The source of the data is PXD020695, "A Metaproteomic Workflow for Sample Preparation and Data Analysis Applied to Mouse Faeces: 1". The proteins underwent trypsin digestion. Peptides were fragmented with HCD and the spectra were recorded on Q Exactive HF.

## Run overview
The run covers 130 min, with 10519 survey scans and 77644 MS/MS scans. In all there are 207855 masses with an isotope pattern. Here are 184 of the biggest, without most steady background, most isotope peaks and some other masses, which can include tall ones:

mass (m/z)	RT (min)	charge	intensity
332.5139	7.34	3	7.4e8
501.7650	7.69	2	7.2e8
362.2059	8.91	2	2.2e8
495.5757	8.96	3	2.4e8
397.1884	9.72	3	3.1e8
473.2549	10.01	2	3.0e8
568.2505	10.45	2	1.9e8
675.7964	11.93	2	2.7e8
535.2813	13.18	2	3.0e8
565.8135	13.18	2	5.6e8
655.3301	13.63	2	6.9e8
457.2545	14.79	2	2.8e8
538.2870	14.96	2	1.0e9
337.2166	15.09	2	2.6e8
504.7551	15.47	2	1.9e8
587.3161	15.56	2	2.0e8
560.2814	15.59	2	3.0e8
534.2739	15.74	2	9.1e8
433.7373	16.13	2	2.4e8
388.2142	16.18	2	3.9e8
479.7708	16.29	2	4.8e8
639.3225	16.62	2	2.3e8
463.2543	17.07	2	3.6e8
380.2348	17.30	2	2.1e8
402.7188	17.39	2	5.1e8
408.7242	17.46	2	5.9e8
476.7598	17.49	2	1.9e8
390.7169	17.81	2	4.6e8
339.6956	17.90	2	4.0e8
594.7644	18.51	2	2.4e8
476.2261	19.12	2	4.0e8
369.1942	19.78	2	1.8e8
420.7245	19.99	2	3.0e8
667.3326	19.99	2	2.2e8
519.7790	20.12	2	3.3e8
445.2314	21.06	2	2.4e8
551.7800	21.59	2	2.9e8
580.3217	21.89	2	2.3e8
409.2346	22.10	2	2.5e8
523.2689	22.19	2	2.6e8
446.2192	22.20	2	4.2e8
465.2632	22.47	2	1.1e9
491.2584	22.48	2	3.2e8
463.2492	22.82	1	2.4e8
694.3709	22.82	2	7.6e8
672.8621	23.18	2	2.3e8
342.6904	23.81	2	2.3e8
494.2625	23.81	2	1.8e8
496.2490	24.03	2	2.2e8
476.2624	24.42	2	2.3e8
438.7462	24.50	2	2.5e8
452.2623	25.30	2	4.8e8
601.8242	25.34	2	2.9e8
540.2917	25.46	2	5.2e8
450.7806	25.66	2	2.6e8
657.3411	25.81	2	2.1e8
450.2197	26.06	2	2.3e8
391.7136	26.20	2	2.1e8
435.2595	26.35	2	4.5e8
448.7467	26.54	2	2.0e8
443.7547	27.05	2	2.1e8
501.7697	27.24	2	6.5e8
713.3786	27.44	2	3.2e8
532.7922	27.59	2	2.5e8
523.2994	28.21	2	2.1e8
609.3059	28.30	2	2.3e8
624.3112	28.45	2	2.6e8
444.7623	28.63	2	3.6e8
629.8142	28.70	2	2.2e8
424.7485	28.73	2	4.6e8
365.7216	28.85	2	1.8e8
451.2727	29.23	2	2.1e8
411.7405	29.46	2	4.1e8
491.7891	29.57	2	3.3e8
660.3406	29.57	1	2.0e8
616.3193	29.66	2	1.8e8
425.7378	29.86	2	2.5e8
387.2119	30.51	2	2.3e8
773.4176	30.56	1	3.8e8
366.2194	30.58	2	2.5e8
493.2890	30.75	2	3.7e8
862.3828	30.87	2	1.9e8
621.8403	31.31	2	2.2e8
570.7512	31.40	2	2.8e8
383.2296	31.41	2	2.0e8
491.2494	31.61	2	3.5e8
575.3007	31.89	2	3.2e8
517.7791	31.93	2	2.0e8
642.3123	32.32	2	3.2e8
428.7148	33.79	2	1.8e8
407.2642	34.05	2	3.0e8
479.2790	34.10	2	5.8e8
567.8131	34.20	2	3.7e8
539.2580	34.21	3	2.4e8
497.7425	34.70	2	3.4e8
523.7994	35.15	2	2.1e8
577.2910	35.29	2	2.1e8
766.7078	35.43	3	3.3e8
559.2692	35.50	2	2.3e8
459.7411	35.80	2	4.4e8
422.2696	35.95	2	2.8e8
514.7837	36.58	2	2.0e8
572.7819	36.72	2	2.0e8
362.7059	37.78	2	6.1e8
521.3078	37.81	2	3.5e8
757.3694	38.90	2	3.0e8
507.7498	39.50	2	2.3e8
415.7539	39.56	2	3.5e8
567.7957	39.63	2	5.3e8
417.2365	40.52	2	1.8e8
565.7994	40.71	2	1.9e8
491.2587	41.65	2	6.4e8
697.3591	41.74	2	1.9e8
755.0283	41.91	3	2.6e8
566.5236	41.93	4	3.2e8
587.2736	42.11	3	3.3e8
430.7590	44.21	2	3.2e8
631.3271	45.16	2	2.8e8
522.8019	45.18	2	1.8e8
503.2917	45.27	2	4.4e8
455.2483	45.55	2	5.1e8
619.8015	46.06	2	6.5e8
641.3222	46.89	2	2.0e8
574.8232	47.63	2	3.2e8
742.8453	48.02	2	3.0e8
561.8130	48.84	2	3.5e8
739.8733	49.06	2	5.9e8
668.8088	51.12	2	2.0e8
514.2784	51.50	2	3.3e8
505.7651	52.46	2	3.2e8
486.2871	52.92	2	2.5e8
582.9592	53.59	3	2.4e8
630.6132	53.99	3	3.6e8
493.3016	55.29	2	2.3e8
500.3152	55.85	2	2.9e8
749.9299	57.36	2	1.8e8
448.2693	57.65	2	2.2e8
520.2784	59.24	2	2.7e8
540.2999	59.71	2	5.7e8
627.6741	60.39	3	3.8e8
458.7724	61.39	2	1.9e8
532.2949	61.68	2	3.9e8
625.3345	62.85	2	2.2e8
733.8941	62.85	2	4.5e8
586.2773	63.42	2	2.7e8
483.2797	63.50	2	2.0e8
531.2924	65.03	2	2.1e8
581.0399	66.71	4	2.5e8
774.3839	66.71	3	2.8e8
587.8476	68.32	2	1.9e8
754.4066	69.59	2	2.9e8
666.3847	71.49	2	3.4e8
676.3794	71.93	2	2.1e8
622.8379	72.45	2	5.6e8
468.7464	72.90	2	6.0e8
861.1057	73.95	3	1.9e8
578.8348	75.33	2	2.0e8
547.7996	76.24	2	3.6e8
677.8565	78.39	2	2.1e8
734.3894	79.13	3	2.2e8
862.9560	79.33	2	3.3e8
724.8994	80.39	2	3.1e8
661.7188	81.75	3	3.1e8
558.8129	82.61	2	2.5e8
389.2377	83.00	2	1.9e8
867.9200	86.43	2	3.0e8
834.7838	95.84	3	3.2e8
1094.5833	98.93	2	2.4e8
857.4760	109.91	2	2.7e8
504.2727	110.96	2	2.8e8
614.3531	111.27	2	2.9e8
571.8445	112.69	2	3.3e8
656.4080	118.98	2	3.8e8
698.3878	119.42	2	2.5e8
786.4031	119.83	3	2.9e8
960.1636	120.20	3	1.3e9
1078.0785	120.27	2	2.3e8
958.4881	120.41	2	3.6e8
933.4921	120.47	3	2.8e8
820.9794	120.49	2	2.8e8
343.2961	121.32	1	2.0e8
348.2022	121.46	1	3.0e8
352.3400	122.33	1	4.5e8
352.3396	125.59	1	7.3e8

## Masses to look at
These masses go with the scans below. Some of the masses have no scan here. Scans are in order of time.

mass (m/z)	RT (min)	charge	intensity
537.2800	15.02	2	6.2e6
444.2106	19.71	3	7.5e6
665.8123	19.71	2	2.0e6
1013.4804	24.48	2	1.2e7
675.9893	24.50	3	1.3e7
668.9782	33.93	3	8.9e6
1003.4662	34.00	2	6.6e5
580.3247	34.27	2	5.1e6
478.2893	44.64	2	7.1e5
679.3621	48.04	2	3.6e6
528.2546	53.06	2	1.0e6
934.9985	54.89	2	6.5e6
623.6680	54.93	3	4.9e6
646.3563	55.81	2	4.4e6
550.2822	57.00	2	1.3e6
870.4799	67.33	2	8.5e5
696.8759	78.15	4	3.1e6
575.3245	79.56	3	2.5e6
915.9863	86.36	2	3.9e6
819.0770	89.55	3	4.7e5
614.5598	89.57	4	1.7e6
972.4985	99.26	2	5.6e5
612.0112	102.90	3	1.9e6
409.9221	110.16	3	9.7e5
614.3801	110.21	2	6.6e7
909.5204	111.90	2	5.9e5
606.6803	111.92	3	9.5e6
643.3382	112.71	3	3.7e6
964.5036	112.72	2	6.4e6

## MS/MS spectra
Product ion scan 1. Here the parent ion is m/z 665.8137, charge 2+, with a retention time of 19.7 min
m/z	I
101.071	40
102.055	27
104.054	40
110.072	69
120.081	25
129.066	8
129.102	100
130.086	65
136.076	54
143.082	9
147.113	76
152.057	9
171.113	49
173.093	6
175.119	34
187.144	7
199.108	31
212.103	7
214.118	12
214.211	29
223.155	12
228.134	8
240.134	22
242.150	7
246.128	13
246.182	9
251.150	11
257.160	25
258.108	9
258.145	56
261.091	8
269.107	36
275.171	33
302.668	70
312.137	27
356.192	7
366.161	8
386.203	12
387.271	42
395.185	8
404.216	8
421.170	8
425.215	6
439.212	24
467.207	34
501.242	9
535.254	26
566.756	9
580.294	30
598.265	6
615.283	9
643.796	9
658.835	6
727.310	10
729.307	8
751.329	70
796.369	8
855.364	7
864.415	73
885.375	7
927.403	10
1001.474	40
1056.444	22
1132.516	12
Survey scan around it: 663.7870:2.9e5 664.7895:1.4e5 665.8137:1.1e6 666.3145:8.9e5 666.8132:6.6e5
Shortlist:
  TPMHISEMEQK: 0.99
Peak assignments: 101.07 (imm(Q)), 102.06 (imm(E)), 104.05 (imm(M)), 110.07 (imm(H)), 129.10 (y1-H2O), 130.09 (y1-NH3), 147.11 (y1), 171.11 (a2), 199.11 (b2), 223.16 (internal-HI-CO), 251.15 (internal-HI), 257.16 (y2-H2O), 258.11 (internal-EQ), 258.15 (y2-NH3), 261.09 (internal-EM), 269.11 (internal-MH), 275.17 (y2), 312.14 (b3-H2O), 366.16 (internal-PMH), 386.20 (y3-H2O), 404.22 (y3), 439.21 (a4), 467.21 (b4), 501.24 (y8^2), 535.25 (y4), 566.76 (y9^2), 580.29 (b5), 615.28 (y10^2), 751.33 (y6), 796.37 (b7), 864.42 (y7), 927.40 (b8), 1001.47 (y8), 1056.44 (b9), 1132.52 (y9)

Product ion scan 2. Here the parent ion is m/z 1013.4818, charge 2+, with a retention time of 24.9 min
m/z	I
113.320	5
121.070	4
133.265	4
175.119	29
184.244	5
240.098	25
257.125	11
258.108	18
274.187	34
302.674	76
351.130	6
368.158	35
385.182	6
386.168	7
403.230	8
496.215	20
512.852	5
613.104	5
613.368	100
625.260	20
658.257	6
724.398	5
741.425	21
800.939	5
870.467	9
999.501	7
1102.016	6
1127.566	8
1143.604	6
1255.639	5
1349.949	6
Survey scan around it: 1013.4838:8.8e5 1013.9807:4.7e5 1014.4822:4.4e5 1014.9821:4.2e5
Shortlist:
  EQQQEQQQEEQPLEVR: 0.99
Peak assignments: 175.12 (y1), 240.10 (b2-H2O), 257.13 (internal-QQ), 258.11 (b2), 274.19 (y2), 368.16 (b3-H2O), 385.18 (internal-QQQ), 386.17 (b3), 403.23 (y3), 496.22 (b4-H2O), 613.37 (y5), 625.26 (b5-H2O), 724.40 (y6-NH3), 741.43 (y6), 870.47 (y7), 999.50 (y8), 1127.57 (y9), 1255.64 (y10)

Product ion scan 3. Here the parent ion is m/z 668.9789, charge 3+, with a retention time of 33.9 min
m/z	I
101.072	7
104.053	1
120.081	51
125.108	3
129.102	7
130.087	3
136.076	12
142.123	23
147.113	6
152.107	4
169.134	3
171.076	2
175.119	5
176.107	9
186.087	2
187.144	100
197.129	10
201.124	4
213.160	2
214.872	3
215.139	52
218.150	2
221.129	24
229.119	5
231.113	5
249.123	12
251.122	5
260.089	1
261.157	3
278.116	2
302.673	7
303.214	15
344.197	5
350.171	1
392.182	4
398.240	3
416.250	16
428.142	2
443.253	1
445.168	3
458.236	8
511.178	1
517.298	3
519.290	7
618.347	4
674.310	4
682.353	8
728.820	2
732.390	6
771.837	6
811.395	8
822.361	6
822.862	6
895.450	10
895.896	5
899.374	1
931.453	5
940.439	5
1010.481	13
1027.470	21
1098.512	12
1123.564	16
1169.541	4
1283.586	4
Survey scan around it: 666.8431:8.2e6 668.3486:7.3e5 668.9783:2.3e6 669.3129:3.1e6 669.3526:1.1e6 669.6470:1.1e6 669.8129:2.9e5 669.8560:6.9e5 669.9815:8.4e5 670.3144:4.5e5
Shortlist:
  ITFTSGDNAASEEYTDRK: 0.99
Peak assignments: 120.08 (imm(F)), 129.10 (y1-H2O), 130.09 (y1-NH3), 136.08 (imm(Y)), 147.11 (y1), 186.09 (internal-NA), 187.14 (a2), 197.13 (b2-H2O), 215.14 (b2), 221.13 (internal-TF-CO), 231.11 (internal-TF-H2O), 249.12 (internal-TF), 260.09 (internal-SGD), 303.21 (y2), 344.20 (b3-H2O), 350.17 (internal-TFT), 519.29 (y4), 682.35 (y5), 771.84 (y14^2), 811.40 (y6), 822.36 (y15^2), 822.86 (y15^2 iso1), 895.90 (y16^2), 940.44 (y7), 1027.47 (y8), 1098.51 (y9), 1169.54 (y10), 1283.59 (y11)

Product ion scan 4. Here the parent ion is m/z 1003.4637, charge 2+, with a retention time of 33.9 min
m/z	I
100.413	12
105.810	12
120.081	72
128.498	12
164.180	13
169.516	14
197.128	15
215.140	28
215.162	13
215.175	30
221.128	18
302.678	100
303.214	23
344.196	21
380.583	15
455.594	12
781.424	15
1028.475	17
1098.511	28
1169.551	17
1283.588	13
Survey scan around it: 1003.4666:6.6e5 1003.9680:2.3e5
Shortlist:
  ITFTSGDNAASEEYTDRK at M+1: 0.90
Peak assignments: 120.08 (imm(F)), 197.13 (b2-H2O), 215.14 (b2), 303.21 (y2), 344.20 (b3-H2O), 1098.51 (y9), 1169.55 (y10), 1283.59 (y11)

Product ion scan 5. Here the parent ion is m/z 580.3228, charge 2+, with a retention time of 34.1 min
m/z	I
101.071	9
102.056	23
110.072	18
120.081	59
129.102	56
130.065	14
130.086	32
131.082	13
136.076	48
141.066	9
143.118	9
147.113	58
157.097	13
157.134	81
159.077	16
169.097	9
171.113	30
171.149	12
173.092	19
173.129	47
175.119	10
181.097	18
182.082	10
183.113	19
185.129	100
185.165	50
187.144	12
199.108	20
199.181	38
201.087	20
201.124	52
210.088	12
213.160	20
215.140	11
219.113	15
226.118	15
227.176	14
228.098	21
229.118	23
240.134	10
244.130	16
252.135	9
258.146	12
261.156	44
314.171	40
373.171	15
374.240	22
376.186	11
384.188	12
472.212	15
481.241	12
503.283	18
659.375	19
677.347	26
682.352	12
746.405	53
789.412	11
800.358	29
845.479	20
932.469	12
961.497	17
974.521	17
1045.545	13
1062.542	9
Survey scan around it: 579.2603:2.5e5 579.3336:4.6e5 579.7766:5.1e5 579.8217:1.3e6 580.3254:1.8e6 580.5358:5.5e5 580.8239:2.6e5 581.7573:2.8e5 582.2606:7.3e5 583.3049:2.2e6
Shortlist:
  LAEVSGVEINK at M+1: 0.99
Peak assignments: 102.06 (imm(E)), 129.10 (y1-H2O), 130.09 (y1-NH3), 147.11 (y1), 157.13 (a2), 185.13 (b2), 244.13 (y2-NH3), 261.16 (y2), 314.17 (b3), 373.17 (internal-EVSG), 374.24 (y3), 503.28 (y4), 659.38 (y6), 746.41 (y7), 845.48 (y8), 974.52 (y9), 1045.55 (y10)

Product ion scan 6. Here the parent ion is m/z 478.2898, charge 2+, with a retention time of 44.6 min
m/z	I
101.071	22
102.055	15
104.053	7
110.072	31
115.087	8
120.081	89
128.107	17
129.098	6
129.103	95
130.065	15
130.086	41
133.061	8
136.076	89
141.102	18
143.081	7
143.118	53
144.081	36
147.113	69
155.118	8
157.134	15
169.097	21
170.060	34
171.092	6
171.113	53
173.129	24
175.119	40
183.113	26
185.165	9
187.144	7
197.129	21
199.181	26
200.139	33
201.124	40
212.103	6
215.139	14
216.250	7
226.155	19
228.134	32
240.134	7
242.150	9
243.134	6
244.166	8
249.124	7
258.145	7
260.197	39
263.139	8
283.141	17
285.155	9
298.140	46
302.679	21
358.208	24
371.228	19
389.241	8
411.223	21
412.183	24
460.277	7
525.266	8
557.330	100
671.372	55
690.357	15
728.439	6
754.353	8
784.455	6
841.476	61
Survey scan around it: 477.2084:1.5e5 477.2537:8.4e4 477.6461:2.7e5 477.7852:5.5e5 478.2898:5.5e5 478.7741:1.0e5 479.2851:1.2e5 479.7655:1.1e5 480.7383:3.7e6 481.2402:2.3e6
Shortlist:
  LGINPAEIK at M+1: 0.99
Peak assignments: 102.06 (imm(E)), 129.10 (y1-H2O), 130.09 (y1-NH3), 143.12 (a2), 147.11 (y1), 171.11 (b2), 260.20 (y2), 283.14 (internal-NPA), 285.16 (internal-GIN), 298.14 (internal-PAE), 371.23 (y3-H2O), 389.24 (y3), 411.22 (internal-PAEI), 412.18 (internal-NPAE), 460.28 (y4), 557.33 (y5), 671.37 (y6), 784.46 (y7), 841.48 (y8)

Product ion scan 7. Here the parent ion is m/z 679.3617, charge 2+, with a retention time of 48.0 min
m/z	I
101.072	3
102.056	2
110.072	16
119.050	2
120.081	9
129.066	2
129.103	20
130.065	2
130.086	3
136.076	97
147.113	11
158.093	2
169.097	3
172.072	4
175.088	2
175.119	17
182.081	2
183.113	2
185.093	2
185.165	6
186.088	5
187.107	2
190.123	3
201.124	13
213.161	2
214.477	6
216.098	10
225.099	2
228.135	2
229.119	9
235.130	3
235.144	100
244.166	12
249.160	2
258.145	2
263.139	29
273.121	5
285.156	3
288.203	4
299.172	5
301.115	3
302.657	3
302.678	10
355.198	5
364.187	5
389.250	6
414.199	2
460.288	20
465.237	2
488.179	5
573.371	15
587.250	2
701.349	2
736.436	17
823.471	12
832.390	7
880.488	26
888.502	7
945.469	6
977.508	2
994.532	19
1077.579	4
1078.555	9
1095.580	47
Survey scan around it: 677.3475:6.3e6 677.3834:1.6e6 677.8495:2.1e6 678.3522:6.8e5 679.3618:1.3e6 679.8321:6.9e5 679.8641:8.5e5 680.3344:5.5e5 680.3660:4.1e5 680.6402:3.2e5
Shortlist:
  YVTNGSYLATIR: 0.99
Peak assignments: 136.08 (imm(Y)), 158.09 (y1-NH3), 172.07 (internal-NG), 175.12 (y1), 183.11 (internal-VT-H2O), 201.12 (internal-VT), 216.10 (internal-TN), 235.14 (a2), 263.14 (b2), 273.12 (internal-TNG), 288.20 (y2), 364.19 (b3), 389.25 (y3), 460.29 (y4), 573.37 (y5), 736.44 (y6), 823.47 (y7), 880.49 (y8), 977.51 (y9-NH3), 994.53 (y9), 1077.58 (y10-H2O), 1078.56 (y10-NH3), 1095.58 (y10)

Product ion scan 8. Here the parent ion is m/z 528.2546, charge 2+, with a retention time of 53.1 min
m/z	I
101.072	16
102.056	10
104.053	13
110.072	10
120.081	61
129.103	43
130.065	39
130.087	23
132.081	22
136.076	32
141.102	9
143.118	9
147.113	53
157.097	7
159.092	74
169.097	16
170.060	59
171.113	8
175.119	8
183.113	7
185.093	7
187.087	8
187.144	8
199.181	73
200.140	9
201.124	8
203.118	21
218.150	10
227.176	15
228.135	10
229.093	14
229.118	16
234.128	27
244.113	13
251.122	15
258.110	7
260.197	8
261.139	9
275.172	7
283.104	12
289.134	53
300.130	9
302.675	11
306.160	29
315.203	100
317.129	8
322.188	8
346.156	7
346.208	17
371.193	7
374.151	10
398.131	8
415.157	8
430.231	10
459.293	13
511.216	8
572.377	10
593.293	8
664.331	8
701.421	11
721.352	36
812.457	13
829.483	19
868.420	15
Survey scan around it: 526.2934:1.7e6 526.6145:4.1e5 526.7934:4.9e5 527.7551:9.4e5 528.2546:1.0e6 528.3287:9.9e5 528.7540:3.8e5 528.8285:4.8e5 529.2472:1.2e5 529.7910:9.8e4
Shortlist:
  WFGAYDPAK at M+1: 0.99
Peak assignments: 120.08 (imm(F)), 129.10 (y1-H2O), 130.09 (y1-NH3), 136.08 (imm(Y)), 147.11 (y1), 159.09 (imm(W)), 200.14 (y2-H2O), 201.12 (y2-NH3), 218.15 (y2), 306.16 (a2), 315.20 (y3), 430.23 (y4), 593.29 (y5), 664.33 (y6), 721.35 (y7), 868.42 (y8)

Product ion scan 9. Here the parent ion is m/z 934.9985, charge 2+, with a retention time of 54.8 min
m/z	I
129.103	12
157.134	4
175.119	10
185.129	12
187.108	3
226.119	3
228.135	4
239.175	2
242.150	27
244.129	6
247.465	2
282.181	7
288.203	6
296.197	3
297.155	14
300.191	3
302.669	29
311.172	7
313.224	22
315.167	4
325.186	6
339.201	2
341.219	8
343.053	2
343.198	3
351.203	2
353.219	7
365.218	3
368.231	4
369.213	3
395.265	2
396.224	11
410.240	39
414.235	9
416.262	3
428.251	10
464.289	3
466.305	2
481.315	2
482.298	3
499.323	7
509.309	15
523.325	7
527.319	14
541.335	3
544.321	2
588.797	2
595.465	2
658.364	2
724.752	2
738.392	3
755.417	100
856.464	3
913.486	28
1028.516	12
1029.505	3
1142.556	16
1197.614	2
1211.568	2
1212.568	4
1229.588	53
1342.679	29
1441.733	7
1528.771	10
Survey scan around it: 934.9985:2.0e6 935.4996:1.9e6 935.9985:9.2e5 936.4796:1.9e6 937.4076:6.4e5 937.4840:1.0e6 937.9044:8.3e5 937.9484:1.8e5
Shortlist:
  IAGVSVISNDGTPGGGAQIR: 0.99
Peak assignments: 157.13 (a2), 175.12 (y1), 185.13 (b2), 187.11 (internal-VS), 226.12 (internal-GVS-H2O), 228.14 (internal-AGV), 242.15 (b3), 244.13 (internal-GVS), 282.18 (internal-SVI-H2O), 288.20 (y2), 297.16 (internal-ISN-H2O), 300.19 (internal-SVI), 313.22 (a4), 315.17 (internal-ISN), 341.22 (b4), 343.20 (internal-GVSV), 410.24 (b5-H2O), 414.24 (internal-VISN), 416.26 (y3), 428.25 (b5), 499.32 (a6), 509.31 (b6-H2O), 527.32 (b6), 544.32 (y5), 658.36 (y7), 738.39 (y8-NH3), 755.42 (y8), 856.46 (y9), 913.49 (y10), 1028.52 (y11), 1142.56 (y12), 1211.57 (y13-H2O), 1212.57 (y13-NH3), 1229.59 (y13), 1342.68 (y14), 1441.73 (y15), 1528.77 (y16)

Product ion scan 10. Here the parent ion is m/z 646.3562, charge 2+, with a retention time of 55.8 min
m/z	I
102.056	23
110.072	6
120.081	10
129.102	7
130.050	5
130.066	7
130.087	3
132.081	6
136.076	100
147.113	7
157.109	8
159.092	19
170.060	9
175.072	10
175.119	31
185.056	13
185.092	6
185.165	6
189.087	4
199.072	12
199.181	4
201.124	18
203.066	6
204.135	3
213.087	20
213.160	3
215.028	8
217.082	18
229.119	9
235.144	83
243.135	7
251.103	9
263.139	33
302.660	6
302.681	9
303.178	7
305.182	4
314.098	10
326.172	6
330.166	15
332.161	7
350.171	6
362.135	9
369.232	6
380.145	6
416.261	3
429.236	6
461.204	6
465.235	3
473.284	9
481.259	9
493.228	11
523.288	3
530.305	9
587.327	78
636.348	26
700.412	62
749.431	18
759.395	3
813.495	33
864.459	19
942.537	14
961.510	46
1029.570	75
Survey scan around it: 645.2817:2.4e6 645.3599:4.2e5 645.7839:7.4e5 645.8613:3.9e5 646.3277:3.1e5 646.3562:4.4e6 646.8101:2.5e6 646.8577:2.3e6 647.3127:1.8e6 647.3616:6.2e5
Shortlist:
  VYSELIGNIQR: 0.99
Peak assignments: 102.06 (imm(E)), 136.08 (imm(Y)), 157.11 (y1-H2O), 175.12 (y1), 189.09 (internal-SE-CO), 199.07 (internal-SE-H2O), 217.08 (internal-SE), 235.14 (a2), 243.14 (internal-EL), 251.10 (internal-YS), 263.14 (b2), 303.18 (y2), 330.17 (internal-SEL), 332.16 (b3-H2O), 350.17 (b3), 362.14 (internal-YSE-H2O), 380.15 (internal-YSE), 416.26 (y3), 461.20 (b4-H2O), 493.23 (internal-YSEL), 530.31 (y4), 587.33 (y5), 700.41 (y6), 813.50 (y7), 942.54 (y8), 1029.57 (y9)

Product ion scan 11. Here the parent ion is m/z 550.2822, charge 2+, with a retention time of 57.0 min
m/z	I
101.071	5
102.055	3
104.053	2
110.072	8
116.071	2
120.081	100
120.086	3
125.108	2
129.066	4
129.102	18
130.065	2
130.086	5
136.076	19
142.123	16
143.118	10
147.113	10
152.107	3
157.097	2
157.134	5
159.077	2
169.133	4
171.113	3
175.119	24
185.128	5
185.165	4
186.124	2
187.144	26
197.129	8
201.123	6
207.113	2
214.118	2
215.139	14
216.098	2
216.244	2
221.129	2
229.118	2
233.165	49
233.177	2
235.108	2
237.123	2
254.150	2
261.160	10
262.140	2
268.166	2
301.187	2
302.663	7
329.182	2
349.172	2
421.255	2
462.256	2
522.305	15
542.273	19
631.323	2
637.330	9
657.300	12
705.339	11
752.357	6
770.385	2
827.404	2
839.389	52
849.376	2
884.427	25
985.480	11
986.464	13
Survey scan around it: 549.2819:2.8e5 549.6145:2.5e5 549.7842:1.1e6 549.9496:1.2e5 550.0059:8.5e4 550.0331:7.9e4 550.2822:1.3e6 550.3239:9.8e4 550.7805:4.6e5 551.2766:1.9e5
Shortlist:
  ITGGIDGYFR at M+1: 0.99
Peak assignments: 120.08 (imm(F)), 136.08 (imm(Y)), 143.12 (internal-GI-CO), 159.08 (internal-TG), 171.11 (internal-GI), 175.12 (y1), 187.14 (a2), 197.13 (b2-H2O), 201.12 (internal-ID-CO), 215.14 (b2), 216.10 (internal-TGG), 229.12 (internal-ID), 254.15 (b3-H2O), 301.19 (a4), 329.18 (b4), 542.27 (y4), 657.30 (y5), 770.39 (y6), 827.40 (y7), 884.43 (y8), 985.48 (y9)

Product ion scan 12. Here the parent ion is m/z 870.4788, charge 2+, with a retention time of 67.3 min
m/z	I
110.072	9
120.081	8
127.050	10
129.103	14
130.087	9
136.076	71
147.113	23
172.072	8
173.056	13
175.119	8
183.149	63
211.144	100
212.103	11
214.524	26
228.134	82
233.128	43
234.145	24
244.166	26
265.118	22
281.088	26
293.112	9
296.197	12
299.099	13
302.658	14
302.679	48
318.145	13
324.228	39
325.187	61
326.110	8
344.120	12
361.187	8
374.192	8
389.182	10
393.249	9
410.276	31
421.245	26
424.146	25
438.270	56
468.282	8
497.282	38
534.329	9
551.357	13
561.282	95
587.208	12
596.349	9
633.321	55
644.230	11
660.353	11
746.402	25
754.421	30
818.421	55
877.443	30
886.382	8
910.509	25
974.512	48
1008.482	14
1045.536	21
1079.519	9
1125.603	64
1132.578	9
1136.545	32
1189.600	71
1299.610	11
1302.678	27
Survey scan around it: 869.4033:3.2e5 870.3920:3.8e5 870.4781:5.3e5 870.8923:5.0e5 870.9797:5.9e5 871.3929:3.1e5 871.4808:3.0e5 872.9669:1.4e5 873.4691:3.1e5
Shortlist:
  INPLIGSAGVSAVPM(+15.99)AAR: 0.98
Peak assignments: 175.12 (y1), 228.13 (b2), 324.23 (internal-PLI), 325.19 (b3), 410.28 (a4), 421.25 (b4-NH3), 438.27 (b4), 468.28 (internal-PLIGS), 497.28 (y5-CH4SO), 534.33 (b5-NH3), 551.36 (b5), 561.28 (y5), 596.35 (y6-CH4SO), 660.35 (y6), 754.42 (y8-CH4SO), 818.42 (y8), 910.51 (y10-CH4SO), 974.51 (y10), 1045.54 (y11), 1125.60 (y13-CH4SO), 1132.58 (y12), 1189.60 (y13), 1302.68 (y14)

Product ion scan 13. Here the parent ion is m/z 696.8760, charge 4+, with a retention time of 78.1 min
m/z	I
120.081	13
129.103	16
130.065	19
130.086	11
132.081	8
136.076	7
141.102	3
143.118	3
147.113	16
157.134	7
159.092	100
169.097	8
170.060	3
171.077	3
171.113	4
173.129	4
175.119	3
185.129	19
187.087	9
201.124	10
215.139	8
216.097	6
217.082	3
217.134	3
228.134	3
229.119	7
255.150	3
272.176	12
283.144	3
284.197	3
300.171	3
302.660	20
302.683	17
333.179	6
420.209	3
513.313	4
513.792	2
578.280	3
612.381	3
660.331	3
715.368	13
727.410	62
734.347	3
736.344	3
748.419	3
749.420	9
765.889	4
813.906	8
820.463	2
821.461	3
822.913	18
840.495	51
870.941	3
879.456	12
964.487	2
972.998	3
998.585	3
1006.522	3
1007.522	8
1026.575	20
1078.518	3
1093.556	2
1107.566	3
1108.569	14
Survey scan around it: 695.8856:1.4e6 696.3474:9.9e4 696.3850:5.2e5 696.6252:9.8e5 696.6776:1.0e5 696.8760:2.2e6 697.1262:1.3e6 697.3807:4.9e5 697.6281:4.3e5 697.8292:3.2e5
Shortlist:
  RLVSGVDIWLNTPTRPLEASGTSGEK at M+1: 0.99
Peak assignments: 129.10 (y1-H2O), 130.09 (y1-NH3), 147.11 (y1), 159.09 (imm(W)), 201.12 (internal-DI-CO), 216.10 (internal-NT), 228.13 (internal-LN), 229.12 (internal-DI), 272.18 (internal-IW-CO), 300.17 (internal-IW), 333.18 (y3), 420.21 (y4), 513.31 (b5), 513.79 (b9^2), 578.28 (y6), 612.38 (b6), 715.37 (y14^2), 727.41 (b7), 736.34 (y8), 765.89 (y15^2), 813.91 (y16-H2O^2), 822.91 (y16^2), 840.50 (b8), 870.94 (y17-NH3^2), 879.46 (y17^2), 998.59 (a9), 1026.58 (b9)

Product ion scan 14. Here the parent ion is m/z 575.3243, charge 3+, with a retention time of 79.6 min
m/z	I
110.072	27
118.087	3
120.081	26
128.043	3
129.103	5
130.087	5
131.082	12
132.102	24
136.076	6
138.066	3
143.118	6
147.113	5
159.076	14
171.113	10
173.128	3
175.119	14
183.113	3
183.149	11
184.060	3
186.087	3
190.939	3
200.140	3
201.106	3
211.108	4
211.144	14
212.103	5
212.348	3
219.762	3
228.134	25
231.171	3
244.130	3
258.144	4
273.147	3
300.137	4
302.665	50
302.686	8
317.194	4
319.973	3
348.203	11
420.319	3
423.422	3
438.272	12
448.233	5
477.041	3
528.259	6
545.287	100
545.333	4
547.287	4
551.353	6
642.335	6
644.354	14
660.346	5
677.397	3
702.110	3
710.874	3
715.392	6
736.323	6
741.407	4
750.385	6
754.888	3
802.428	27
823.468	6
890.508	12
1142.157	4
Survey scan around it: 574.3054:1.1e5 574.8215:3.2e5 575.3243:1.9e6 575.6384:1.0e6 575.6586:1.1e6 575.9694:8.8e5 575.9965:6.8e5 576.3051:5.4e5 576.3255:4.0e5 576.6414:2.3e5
Compared with scan 12, this peptide measures about 15.99 Da lighter. Shared peaks include scan 12's b2, b4, b5 and y1. Moved by the same mass: that scan's y5 to 545.29, y6 to 644.35, y8 to 802.43.
Shortlist:
  INPLIGSAGVSAVPMAAR: 0.99
Peak assignments: 131.08 (internal-SA-CO), 143.12 (internal-IG-CO), 159.08 (internal-SA), 171.11 (internal-IG), 175.12 (y1), 183.15 (internal-PL-CO), 200.14 (a2), 211.11 (b2-NH3), 211.14 (internal-PL), 212.10 (internal-NP), 228.13 (b2), 244.13 (internal-GVS), 258.14 (internal-IGS), 273.15 (y5^2), 300.14 (internal-PMA), 317.19 (y3), 438.27 (b4), 448.23 (y4), 528.26 (y5-NH3), 545.29 (y5), 551.35 (b5), 644.35 (y6), 677.40 (b7-H2O), 715.39 (y7), 802.43 (y8), 823.47 (b9)

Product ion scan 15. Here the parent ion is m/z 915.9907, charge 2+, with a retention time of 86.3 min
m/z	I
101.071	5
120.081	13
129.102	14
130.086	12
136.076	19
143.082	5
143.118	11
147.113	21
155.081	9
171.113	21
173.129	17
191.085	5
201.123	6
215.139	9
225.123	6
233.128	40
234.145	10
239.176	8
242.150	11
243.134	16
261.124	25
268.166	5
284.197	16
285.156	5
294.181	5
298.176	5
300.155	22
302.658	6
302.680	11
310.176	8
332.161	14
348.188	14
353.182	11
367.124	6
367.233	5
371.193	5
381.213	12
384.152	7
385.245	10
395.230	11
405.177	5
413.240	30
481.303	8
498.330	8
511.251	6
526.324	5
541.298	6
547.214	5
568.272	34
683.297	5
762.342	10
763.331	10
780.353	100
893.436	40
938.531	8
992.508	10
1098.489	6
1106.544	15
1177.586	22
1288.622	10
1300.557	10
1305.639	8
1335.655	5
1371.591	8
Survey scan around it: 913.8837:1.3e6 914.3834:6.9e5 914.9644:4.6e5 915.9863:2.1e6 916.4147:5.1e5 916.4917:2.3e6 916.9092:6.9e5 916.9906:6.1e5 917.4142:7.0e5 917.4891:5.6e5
Shortlist:
  LGLELQANVLPDGYNSK: 0.99
Peak assignments: 101.07 (imm(Q)), 129.10 (y1-H2O), 130.09 (y1-NH3), 136.08 (imm(Y)), 143.12 (a2), 147.11 (y1), 171.11 (b2), 215.14 (internal-LE-CO), 225.12 (internal-LE-H2O), 234.15 (y2), 242.15 (internal-LQ), 243.13 (internal-LE), 284.20 (b3), 285.16 (internal-ANV), 300.16 (internal-GLE), 348.19 (y3), 353.18 (internal-ELQ-H2O), 371.19 (internal-ELQ), 385.25 (a4), 395.23 (b4-H2O), 413.24 (b4), 498.33 (a5), 511.25 (y4), 526.32 (b5), 547.21 (internal-PDGYN), 568.27 (y5), 683.30 (y6), 762.34 (y7-H2O), 763.33 (y7-NH3), 780.35 (y7), 893.44 (y8), 938.53 (b9), 992.51 (y9), 1106.54 (y10), 1177.59 (y11), 1288.62 (y12-NH3), 1305.64 (y12)

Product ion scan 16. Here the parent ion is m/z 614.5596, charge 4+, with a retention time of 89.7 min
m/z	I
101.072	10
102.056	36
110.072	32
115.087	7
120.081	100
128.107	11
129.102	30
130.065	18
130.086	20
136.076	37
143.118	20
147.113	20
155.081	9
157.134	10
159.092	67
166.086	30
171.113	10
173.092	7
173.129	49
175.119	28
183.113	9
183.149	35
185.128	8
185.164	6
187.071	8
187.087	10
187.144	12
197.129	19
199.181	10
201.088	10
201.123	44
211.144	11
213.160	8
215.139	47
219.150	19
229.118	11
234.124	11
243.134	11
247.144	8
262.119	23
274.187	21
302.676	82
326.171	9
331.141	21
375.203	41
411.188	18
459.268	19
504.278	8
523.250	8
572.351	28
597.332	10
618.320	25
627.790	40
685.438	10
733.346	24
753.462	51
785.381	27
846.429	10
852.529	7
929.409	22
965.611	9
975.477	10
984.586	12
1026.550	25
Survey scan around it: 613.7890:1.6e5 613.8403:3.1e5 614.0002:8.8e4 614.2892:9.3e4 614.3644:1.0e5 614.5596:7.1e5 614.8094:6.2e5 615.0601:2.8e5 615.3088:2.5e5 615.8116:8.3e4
Shortlist:
  YRLDHEDPIDILEIDNTEVR: 0.99
Peak assignments: 102.06 (imm(E)), 110.07 (imm(H)), 136.08 (imm(Y)), 175.12 (y1), 229.12 (b5^3), 274.19 (y2), 504.28 (y4), 618.32 (y5), 627.79 (b10^2), 733.35 (y6), 846.43 (y7), 929.41 (b7), 975.48 (y8)

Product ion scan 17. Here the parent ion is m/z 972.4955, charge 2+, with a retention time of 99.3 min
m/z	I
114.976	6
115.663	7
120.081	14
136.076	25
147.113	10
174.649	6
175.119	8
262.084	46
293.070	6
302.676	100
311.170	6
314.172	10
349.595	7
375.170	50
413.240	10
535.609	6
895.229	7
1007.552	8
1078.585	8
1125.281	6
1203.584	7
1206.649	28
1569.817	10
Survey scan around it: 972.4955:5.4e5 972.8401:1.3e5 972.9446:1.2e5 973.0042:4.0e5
Shortlist:
  M(+15.99)NIYTVGAATQGLANYLK: 0.90
Peak assignments: 136.08 (imm(Y)), 147.11 (y1), 262.08 (b2), 311.17 (b3-CH4SO), 375.17 (b3), 1007.55 (y9), 1078.59 (y10), 1206.65 (y12), 1569.82 (y15)

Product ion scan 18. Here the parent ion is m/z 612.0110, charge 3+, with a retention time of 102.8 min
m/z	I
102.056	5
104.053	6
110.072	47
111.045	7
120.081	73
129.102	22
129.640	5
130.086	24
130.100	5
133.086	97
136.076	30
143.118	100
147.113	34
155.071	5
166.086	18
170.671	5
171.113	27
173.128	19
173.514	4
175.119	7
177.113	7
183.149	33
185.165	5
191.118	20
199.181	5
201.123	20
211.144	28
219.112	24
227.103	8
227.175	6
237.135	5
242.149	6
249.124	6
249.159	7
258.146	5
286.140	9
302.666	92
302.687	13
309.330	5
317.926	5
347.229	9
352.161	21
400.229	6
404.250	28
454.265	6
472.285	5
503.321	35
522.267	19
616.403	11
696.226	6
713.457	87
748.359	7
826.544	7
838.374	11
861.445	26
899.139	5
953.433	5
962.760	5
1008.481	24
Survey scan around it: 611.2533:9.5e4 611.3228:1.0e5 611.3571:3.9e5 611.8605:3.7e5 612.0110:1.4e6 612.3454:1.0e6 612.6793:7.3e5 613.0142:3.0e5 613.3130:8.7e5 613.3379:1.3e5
Shortlist:
  GIDVHPEIM(+15.99)IPLVGSLK: 0.99
Peak assignments: 102.06 (imm(E)), 104.05 (imm(M)), 110.07 (imm(H)), 129.10 (y1-H2O), 130.09 (y1-NH3), 143.12 (a2), 147.11 (y1), 171.11 (b2), 173.13 (internal-SL-CO), 183.15 (internal-IP-CO), 201.12 (internal-SL), 211.14 (internal-IP), 227.10 (internal-PE), 237.14 (internal-VH), 258.15 (a3), 286.14 (b3), 347.23 (y3), 352.16 (internal-DVH), 404.25 (y4), 454.27 (internal-PLVGS), 503.32 (y5), 522.27 (b5), 616.40 (y6), 713.46 (y7), 748.36 (b7), 826.54 (y8), 861.45 (b8), 1008.48 (b9)

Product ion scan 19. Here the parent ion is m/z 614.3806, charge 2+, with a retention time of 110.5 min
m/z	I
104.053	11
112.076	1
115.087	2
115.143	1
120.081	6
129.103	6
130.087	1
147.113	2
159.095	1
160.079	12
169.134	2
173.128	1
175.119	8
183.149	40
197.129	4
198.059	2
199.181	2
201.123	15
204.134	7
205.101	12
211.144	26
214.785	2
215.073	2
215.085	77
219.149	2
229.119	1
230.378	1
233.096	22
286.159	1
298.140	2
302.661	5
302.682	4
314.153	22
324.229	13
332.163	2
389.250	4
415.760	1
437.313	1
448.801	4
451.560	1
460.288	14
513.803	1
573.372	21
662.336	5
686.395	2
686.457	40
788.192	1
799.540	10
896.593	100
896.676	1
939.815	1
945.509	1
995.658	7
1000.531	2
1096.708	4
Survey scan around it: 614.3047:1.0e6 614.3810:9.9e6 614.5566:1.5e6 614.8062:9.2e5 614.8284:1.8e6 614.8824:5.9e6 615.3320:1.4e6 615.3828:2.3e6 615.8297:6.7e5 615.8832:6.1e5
Shortlist:
  MTVPILIATLR: 0.99
Peak assignments: 104.05 (imm(M)), 169.13 (internal-VP-CO), 173.13 (internal-TV-CO), 175.12 (y1), 183.15 (internal-PI-CO), 197.13 (internal-VP), 201.12 (internal-TV), 205.10 (a2), 211.14 (internal-PI), 215.09 (b2-H2O), 233.10 (b2), 314.15 (b3-H2O), 324.23 (internal-PIL), 332.16 (b3), 389.25 (y3), 437.31 (internal-PILI), 448.80 (y8^2), 460.29 (y4), 573.37 (y5), 686.46 (y6), 799.54 (y7), 896.59 (y8), 995.66 (y9), 1096.71 (y10)

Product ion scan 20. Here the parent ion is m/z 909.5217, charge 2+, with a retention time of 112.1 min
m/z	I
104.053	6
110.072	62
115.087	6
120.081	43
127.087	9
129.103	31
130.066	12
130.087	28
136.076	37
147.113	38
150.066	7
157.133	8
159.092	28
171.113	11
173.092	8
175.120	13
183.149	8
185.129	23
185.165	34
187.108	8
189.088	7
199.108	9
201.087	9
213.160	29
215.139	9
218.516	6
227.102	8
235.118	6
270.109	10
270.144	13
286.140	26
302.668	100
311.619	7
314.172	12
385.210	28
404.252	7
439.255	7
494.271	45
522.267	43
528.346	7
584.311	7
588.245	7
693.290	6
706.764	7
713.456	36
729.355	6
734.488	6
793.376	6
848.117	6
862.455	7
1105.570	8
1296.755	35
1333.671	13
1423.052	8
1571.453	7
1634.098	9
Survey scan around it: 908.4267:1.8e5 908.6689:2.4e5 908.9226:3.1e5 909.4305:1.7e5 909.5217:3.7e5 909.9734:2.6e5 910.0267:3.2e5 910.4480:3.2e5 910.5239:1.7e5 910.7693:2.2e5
Relative to scan 18, this peptide measures about 15.98 Da lighter. The peaks in common include scan 18's b2, b3, b5, y1, y4 and y7.
Shortlist:
  GIDVHPEIMIPLVGSLK: 0.90
Peak assignments: 104.05 (imm(M)), 110.07 (imm(H)), 129.10 (y1-H2O), 130.09 (y1-NH3), 147.11 (y1), 171.11 (b2), 286.14 (b3), 385.21 (b4), 404.25 (y4), 494.27 (a5), 522.27 (b5), 584.31 (internal-PEIMI), 713.46 (y7), 1105.57 (b10), 1296.76 (y12)

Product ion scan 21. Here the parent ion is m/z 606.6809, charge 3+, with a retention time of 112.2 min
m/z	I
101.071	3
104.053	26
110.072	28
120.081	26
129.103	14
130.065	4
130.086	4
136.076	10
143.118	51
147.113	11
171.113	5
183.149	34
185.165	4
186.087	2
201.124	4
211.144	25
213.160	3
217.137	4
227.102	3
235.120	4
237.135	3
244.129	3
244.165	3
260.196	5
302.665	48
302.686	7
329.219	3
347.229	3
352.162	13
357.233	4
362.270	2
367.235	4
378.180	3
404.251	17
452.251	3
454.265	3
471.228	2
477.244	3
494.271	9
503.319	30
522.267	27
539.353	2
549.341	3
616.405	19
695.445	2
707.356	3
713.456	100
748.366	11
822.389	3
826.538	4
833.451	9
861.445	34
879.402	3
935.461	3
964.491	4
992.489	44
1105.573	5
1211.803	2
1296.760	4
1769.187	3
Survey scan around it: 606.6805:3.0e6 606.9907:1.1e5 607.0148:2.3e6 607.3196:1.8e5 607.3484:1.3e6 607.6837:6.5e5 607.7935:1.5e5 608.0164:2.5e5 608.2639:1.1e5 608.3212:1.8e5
The same neutral mass as scan 20, at another charge and at about the same time. Shared peaks include scan 20's b2, b5, b10, y1, y4, y7 and y12.
Shortlist:
  GIDVHPEIMIPLVGSLK: 0.99
Peak assignments: 104.05 (imm(M)), 110.07 (imm(H)), 129.10 (y1-H2O), 130.09 (y1-NH3), 143.12 (a2), 147.11 (y1), 171.11 (b2), 183.15 (internal-IP-CO), 185.17 (internal-LV-CO), 201.12 (internal-SL), 211.14 (internal-IP), 213.16 (internal-LV), 227.10 (internal-PE), 235.12 (internal-HP), 237.14 (internal-VH), 244.13 (internal-VGS), 260.20 (y2), 329.22 (y3-H2O), 347.23 (y3), 352.16 (internal-DVH), 357.23 (y7^2), 367.24 (internal-PLVG), 404.25 (y4), 454.27 (internal-PLVGS), 471.23 (internal-PEIM), 477.24 (internal-HPEI), 494.27 (a5), 503.32 (y5), 522.27 (b5), 616.41 (y6), 695.45 (y7-H2O), 713.46 (y7), 748.37 (b7), 826.54 (y8), 833.45 (a8), 861.45 (b8), 964.49 (a9), 992.49 (b9), 1105.57 (b10), 1296.76 (y12)

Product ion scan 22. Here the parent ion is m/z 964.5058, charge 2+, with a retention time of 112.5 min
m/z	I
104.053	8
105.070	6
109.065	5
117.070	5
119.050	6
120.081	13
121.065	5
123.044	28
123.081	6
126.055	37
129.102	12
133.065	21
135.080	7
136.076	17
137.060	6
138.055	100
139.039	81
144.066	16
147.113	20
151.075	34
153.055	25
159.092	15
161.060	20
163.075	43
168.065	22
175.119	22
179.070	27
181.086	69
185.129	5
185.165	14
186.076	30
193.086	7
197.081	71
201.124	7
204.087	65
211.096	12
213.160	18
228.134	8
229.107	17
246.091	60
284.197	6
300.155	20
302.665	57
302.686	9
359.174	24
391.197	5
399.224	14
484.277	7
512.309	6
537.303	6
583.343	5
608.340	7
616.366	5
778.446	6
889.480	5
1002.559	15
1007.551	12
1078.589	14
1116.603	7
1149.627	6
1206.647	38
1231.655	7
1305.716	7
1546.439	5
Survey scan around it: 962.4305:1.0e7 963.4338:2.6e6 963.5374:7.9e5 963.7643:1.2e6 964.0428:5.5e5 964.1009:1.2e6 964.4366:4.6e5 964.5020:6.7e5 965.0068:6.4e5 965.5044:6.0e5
Against scan 17, this peptide measures about 15.98 Da lighter. Recurring here: scan 17's y1, y9, y10 and y12.
Shortlist:
  MNIYTVGAATQGLANYLK: 0.99
Peak assignments: 104.05 (imm(M)), 129.10 (y1-H2O), 136.08 (imm(Y)), 147.11 (y1), 246.09 (b2), 359.17 (b3), 537.30 (y4), 608.34 (y5), 778.45 (y7), 889.48 (y8-NH3), 1007.55 (y9), 1078.59 (y10), 1149.63 (y11), 1206.65 (y12), 1305.72 (y13)

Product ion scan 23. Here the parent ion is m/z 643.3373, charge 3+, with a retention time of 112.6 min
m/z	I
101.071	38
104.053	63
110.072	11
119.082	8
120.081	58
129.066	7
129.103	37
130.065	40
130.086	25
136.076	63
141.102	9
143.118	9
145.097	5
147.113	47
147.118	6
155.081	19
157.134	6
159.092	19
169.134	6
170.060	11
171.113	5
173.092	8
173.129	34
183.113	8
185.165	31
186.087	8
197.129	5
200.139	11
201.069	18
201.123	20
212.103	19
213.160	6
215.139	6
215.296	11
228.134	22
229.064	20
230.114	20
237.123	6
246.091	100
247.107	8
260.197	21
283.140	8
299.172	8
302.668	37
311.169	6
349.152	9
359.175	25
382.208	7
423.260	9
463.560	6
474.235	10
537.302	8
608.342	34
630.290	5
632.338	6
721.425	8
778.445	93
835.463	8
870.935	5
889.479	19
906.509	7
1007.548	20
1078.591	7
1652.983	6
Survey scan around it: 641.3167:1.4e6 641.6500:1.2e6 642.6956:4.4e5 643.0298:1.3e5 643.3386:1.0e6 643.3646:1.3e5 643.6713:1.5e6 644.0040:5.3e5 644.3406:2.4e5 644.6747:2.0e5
The same neutral mass as scan 22, in a different charge state and at about the same time. Recurring here: scan 22's b2, b3, y1, y4, y5, y7, y9 and y10.
Shortlist:
  MNIYTVGAATQGLANYLK: 0.99
Peak assignments: 101.07 (imm(Q)), 104.05 (imm(M)), 129.07 (internal-GA), 129.10 (y1-H2O), 130.09 (y1-NH3), 136.08 (imm(Y)), 143.12 (internal-GL-CO), 145.10 (internal-AT-CO), 147.11 (y1), 155.08 (internal-AT-H2O), 171.11 (internal-GL), 173.09 (internal-AT), 173.13 (internal-TV-CO), 183.11 (internal-TV-H2O), 186.09 (internal-QG), 200.14 (internal-NI-CO), 201.12 (internal-TV), 212.10 (internal-TQ-H2O), 228.13 (internal-NI), 229.06 (b2-NH3), 230.11 (internal-TQ), 246.09 (b2), 260.20 (y2), 299.17 (internal-QGL), 349.15 (internal-ANY), 359.18 (b3), 423.26 (y3), 537.30 (y4), 608.34 (y5), 721.43 (y6), 778.45 (y7), 889.48 (y8-NH3), 906.51 (y8), 1007.55 (y9), 1078.59 (y10)

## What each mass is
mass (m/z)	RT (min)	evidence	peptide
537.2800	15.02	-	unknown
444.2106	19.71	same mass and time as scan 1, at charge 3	TPMHISEMEQK
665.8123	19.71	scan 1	TPMHISEMEQK
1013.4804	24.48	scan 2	EQQQEQQQEEQPLEVR
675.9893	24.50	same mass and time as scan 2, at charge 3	EQQQEQQQEEQPLEVR
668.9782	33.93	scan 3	ITFTSGDNAASEEYTDRK
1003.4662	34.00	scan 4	ITFTSGDNAASEEYTDRK at M+1
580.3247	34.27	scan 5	LAEVSGVEINK at M+1
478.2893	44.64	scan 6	LGINPAEIK at M+1
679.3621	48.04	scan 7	YVTNGSYLATIR
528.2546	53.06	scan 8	WFGAYDPAK at M+1
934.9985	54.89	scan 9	IAGVSVISNDGTPGGGAQIR
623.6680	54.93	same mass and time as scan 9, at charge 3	IAGVSVISNDGTPGGGAQIR
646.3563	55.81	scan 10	VYSELIGNIQR
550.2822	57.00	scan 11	ITGGIDGYFR at M+1
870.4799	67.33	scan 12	INPLIGSAGVSAVPM(+15.99)AAR
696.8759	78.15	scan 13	RLVSGVDIWLNTPTRPLEASGTSGEK at M+1
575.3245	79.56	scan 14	INPLIGSAGVSAVPMAAR
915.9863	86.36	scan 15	LGLELQANVLPDGYNSK
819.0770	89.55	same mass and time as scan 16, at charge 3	YRLDHEDPIDILEIDNTEVR
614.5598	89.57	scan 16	YRLDHEDPIDILEIDNTEVR
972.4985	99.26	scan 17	M(+15.99)NIYTVGAATQGLANYLK
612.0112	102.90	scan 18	GIDVHPEIM(+15.99)IPLVGSLK
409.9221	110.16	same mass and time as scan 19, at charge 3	MTVPILIATLR
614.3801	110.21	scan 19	MTVPILIATLR
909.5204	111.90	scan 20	GIDVHPEIMIPLVGSLK
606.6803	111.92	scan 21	GIDVHPEIMIPLVGSLK
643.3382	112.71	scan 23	MNIYTVGAATQGLANYLK
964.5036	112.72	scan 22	MNIYTVGAATQGLANYLK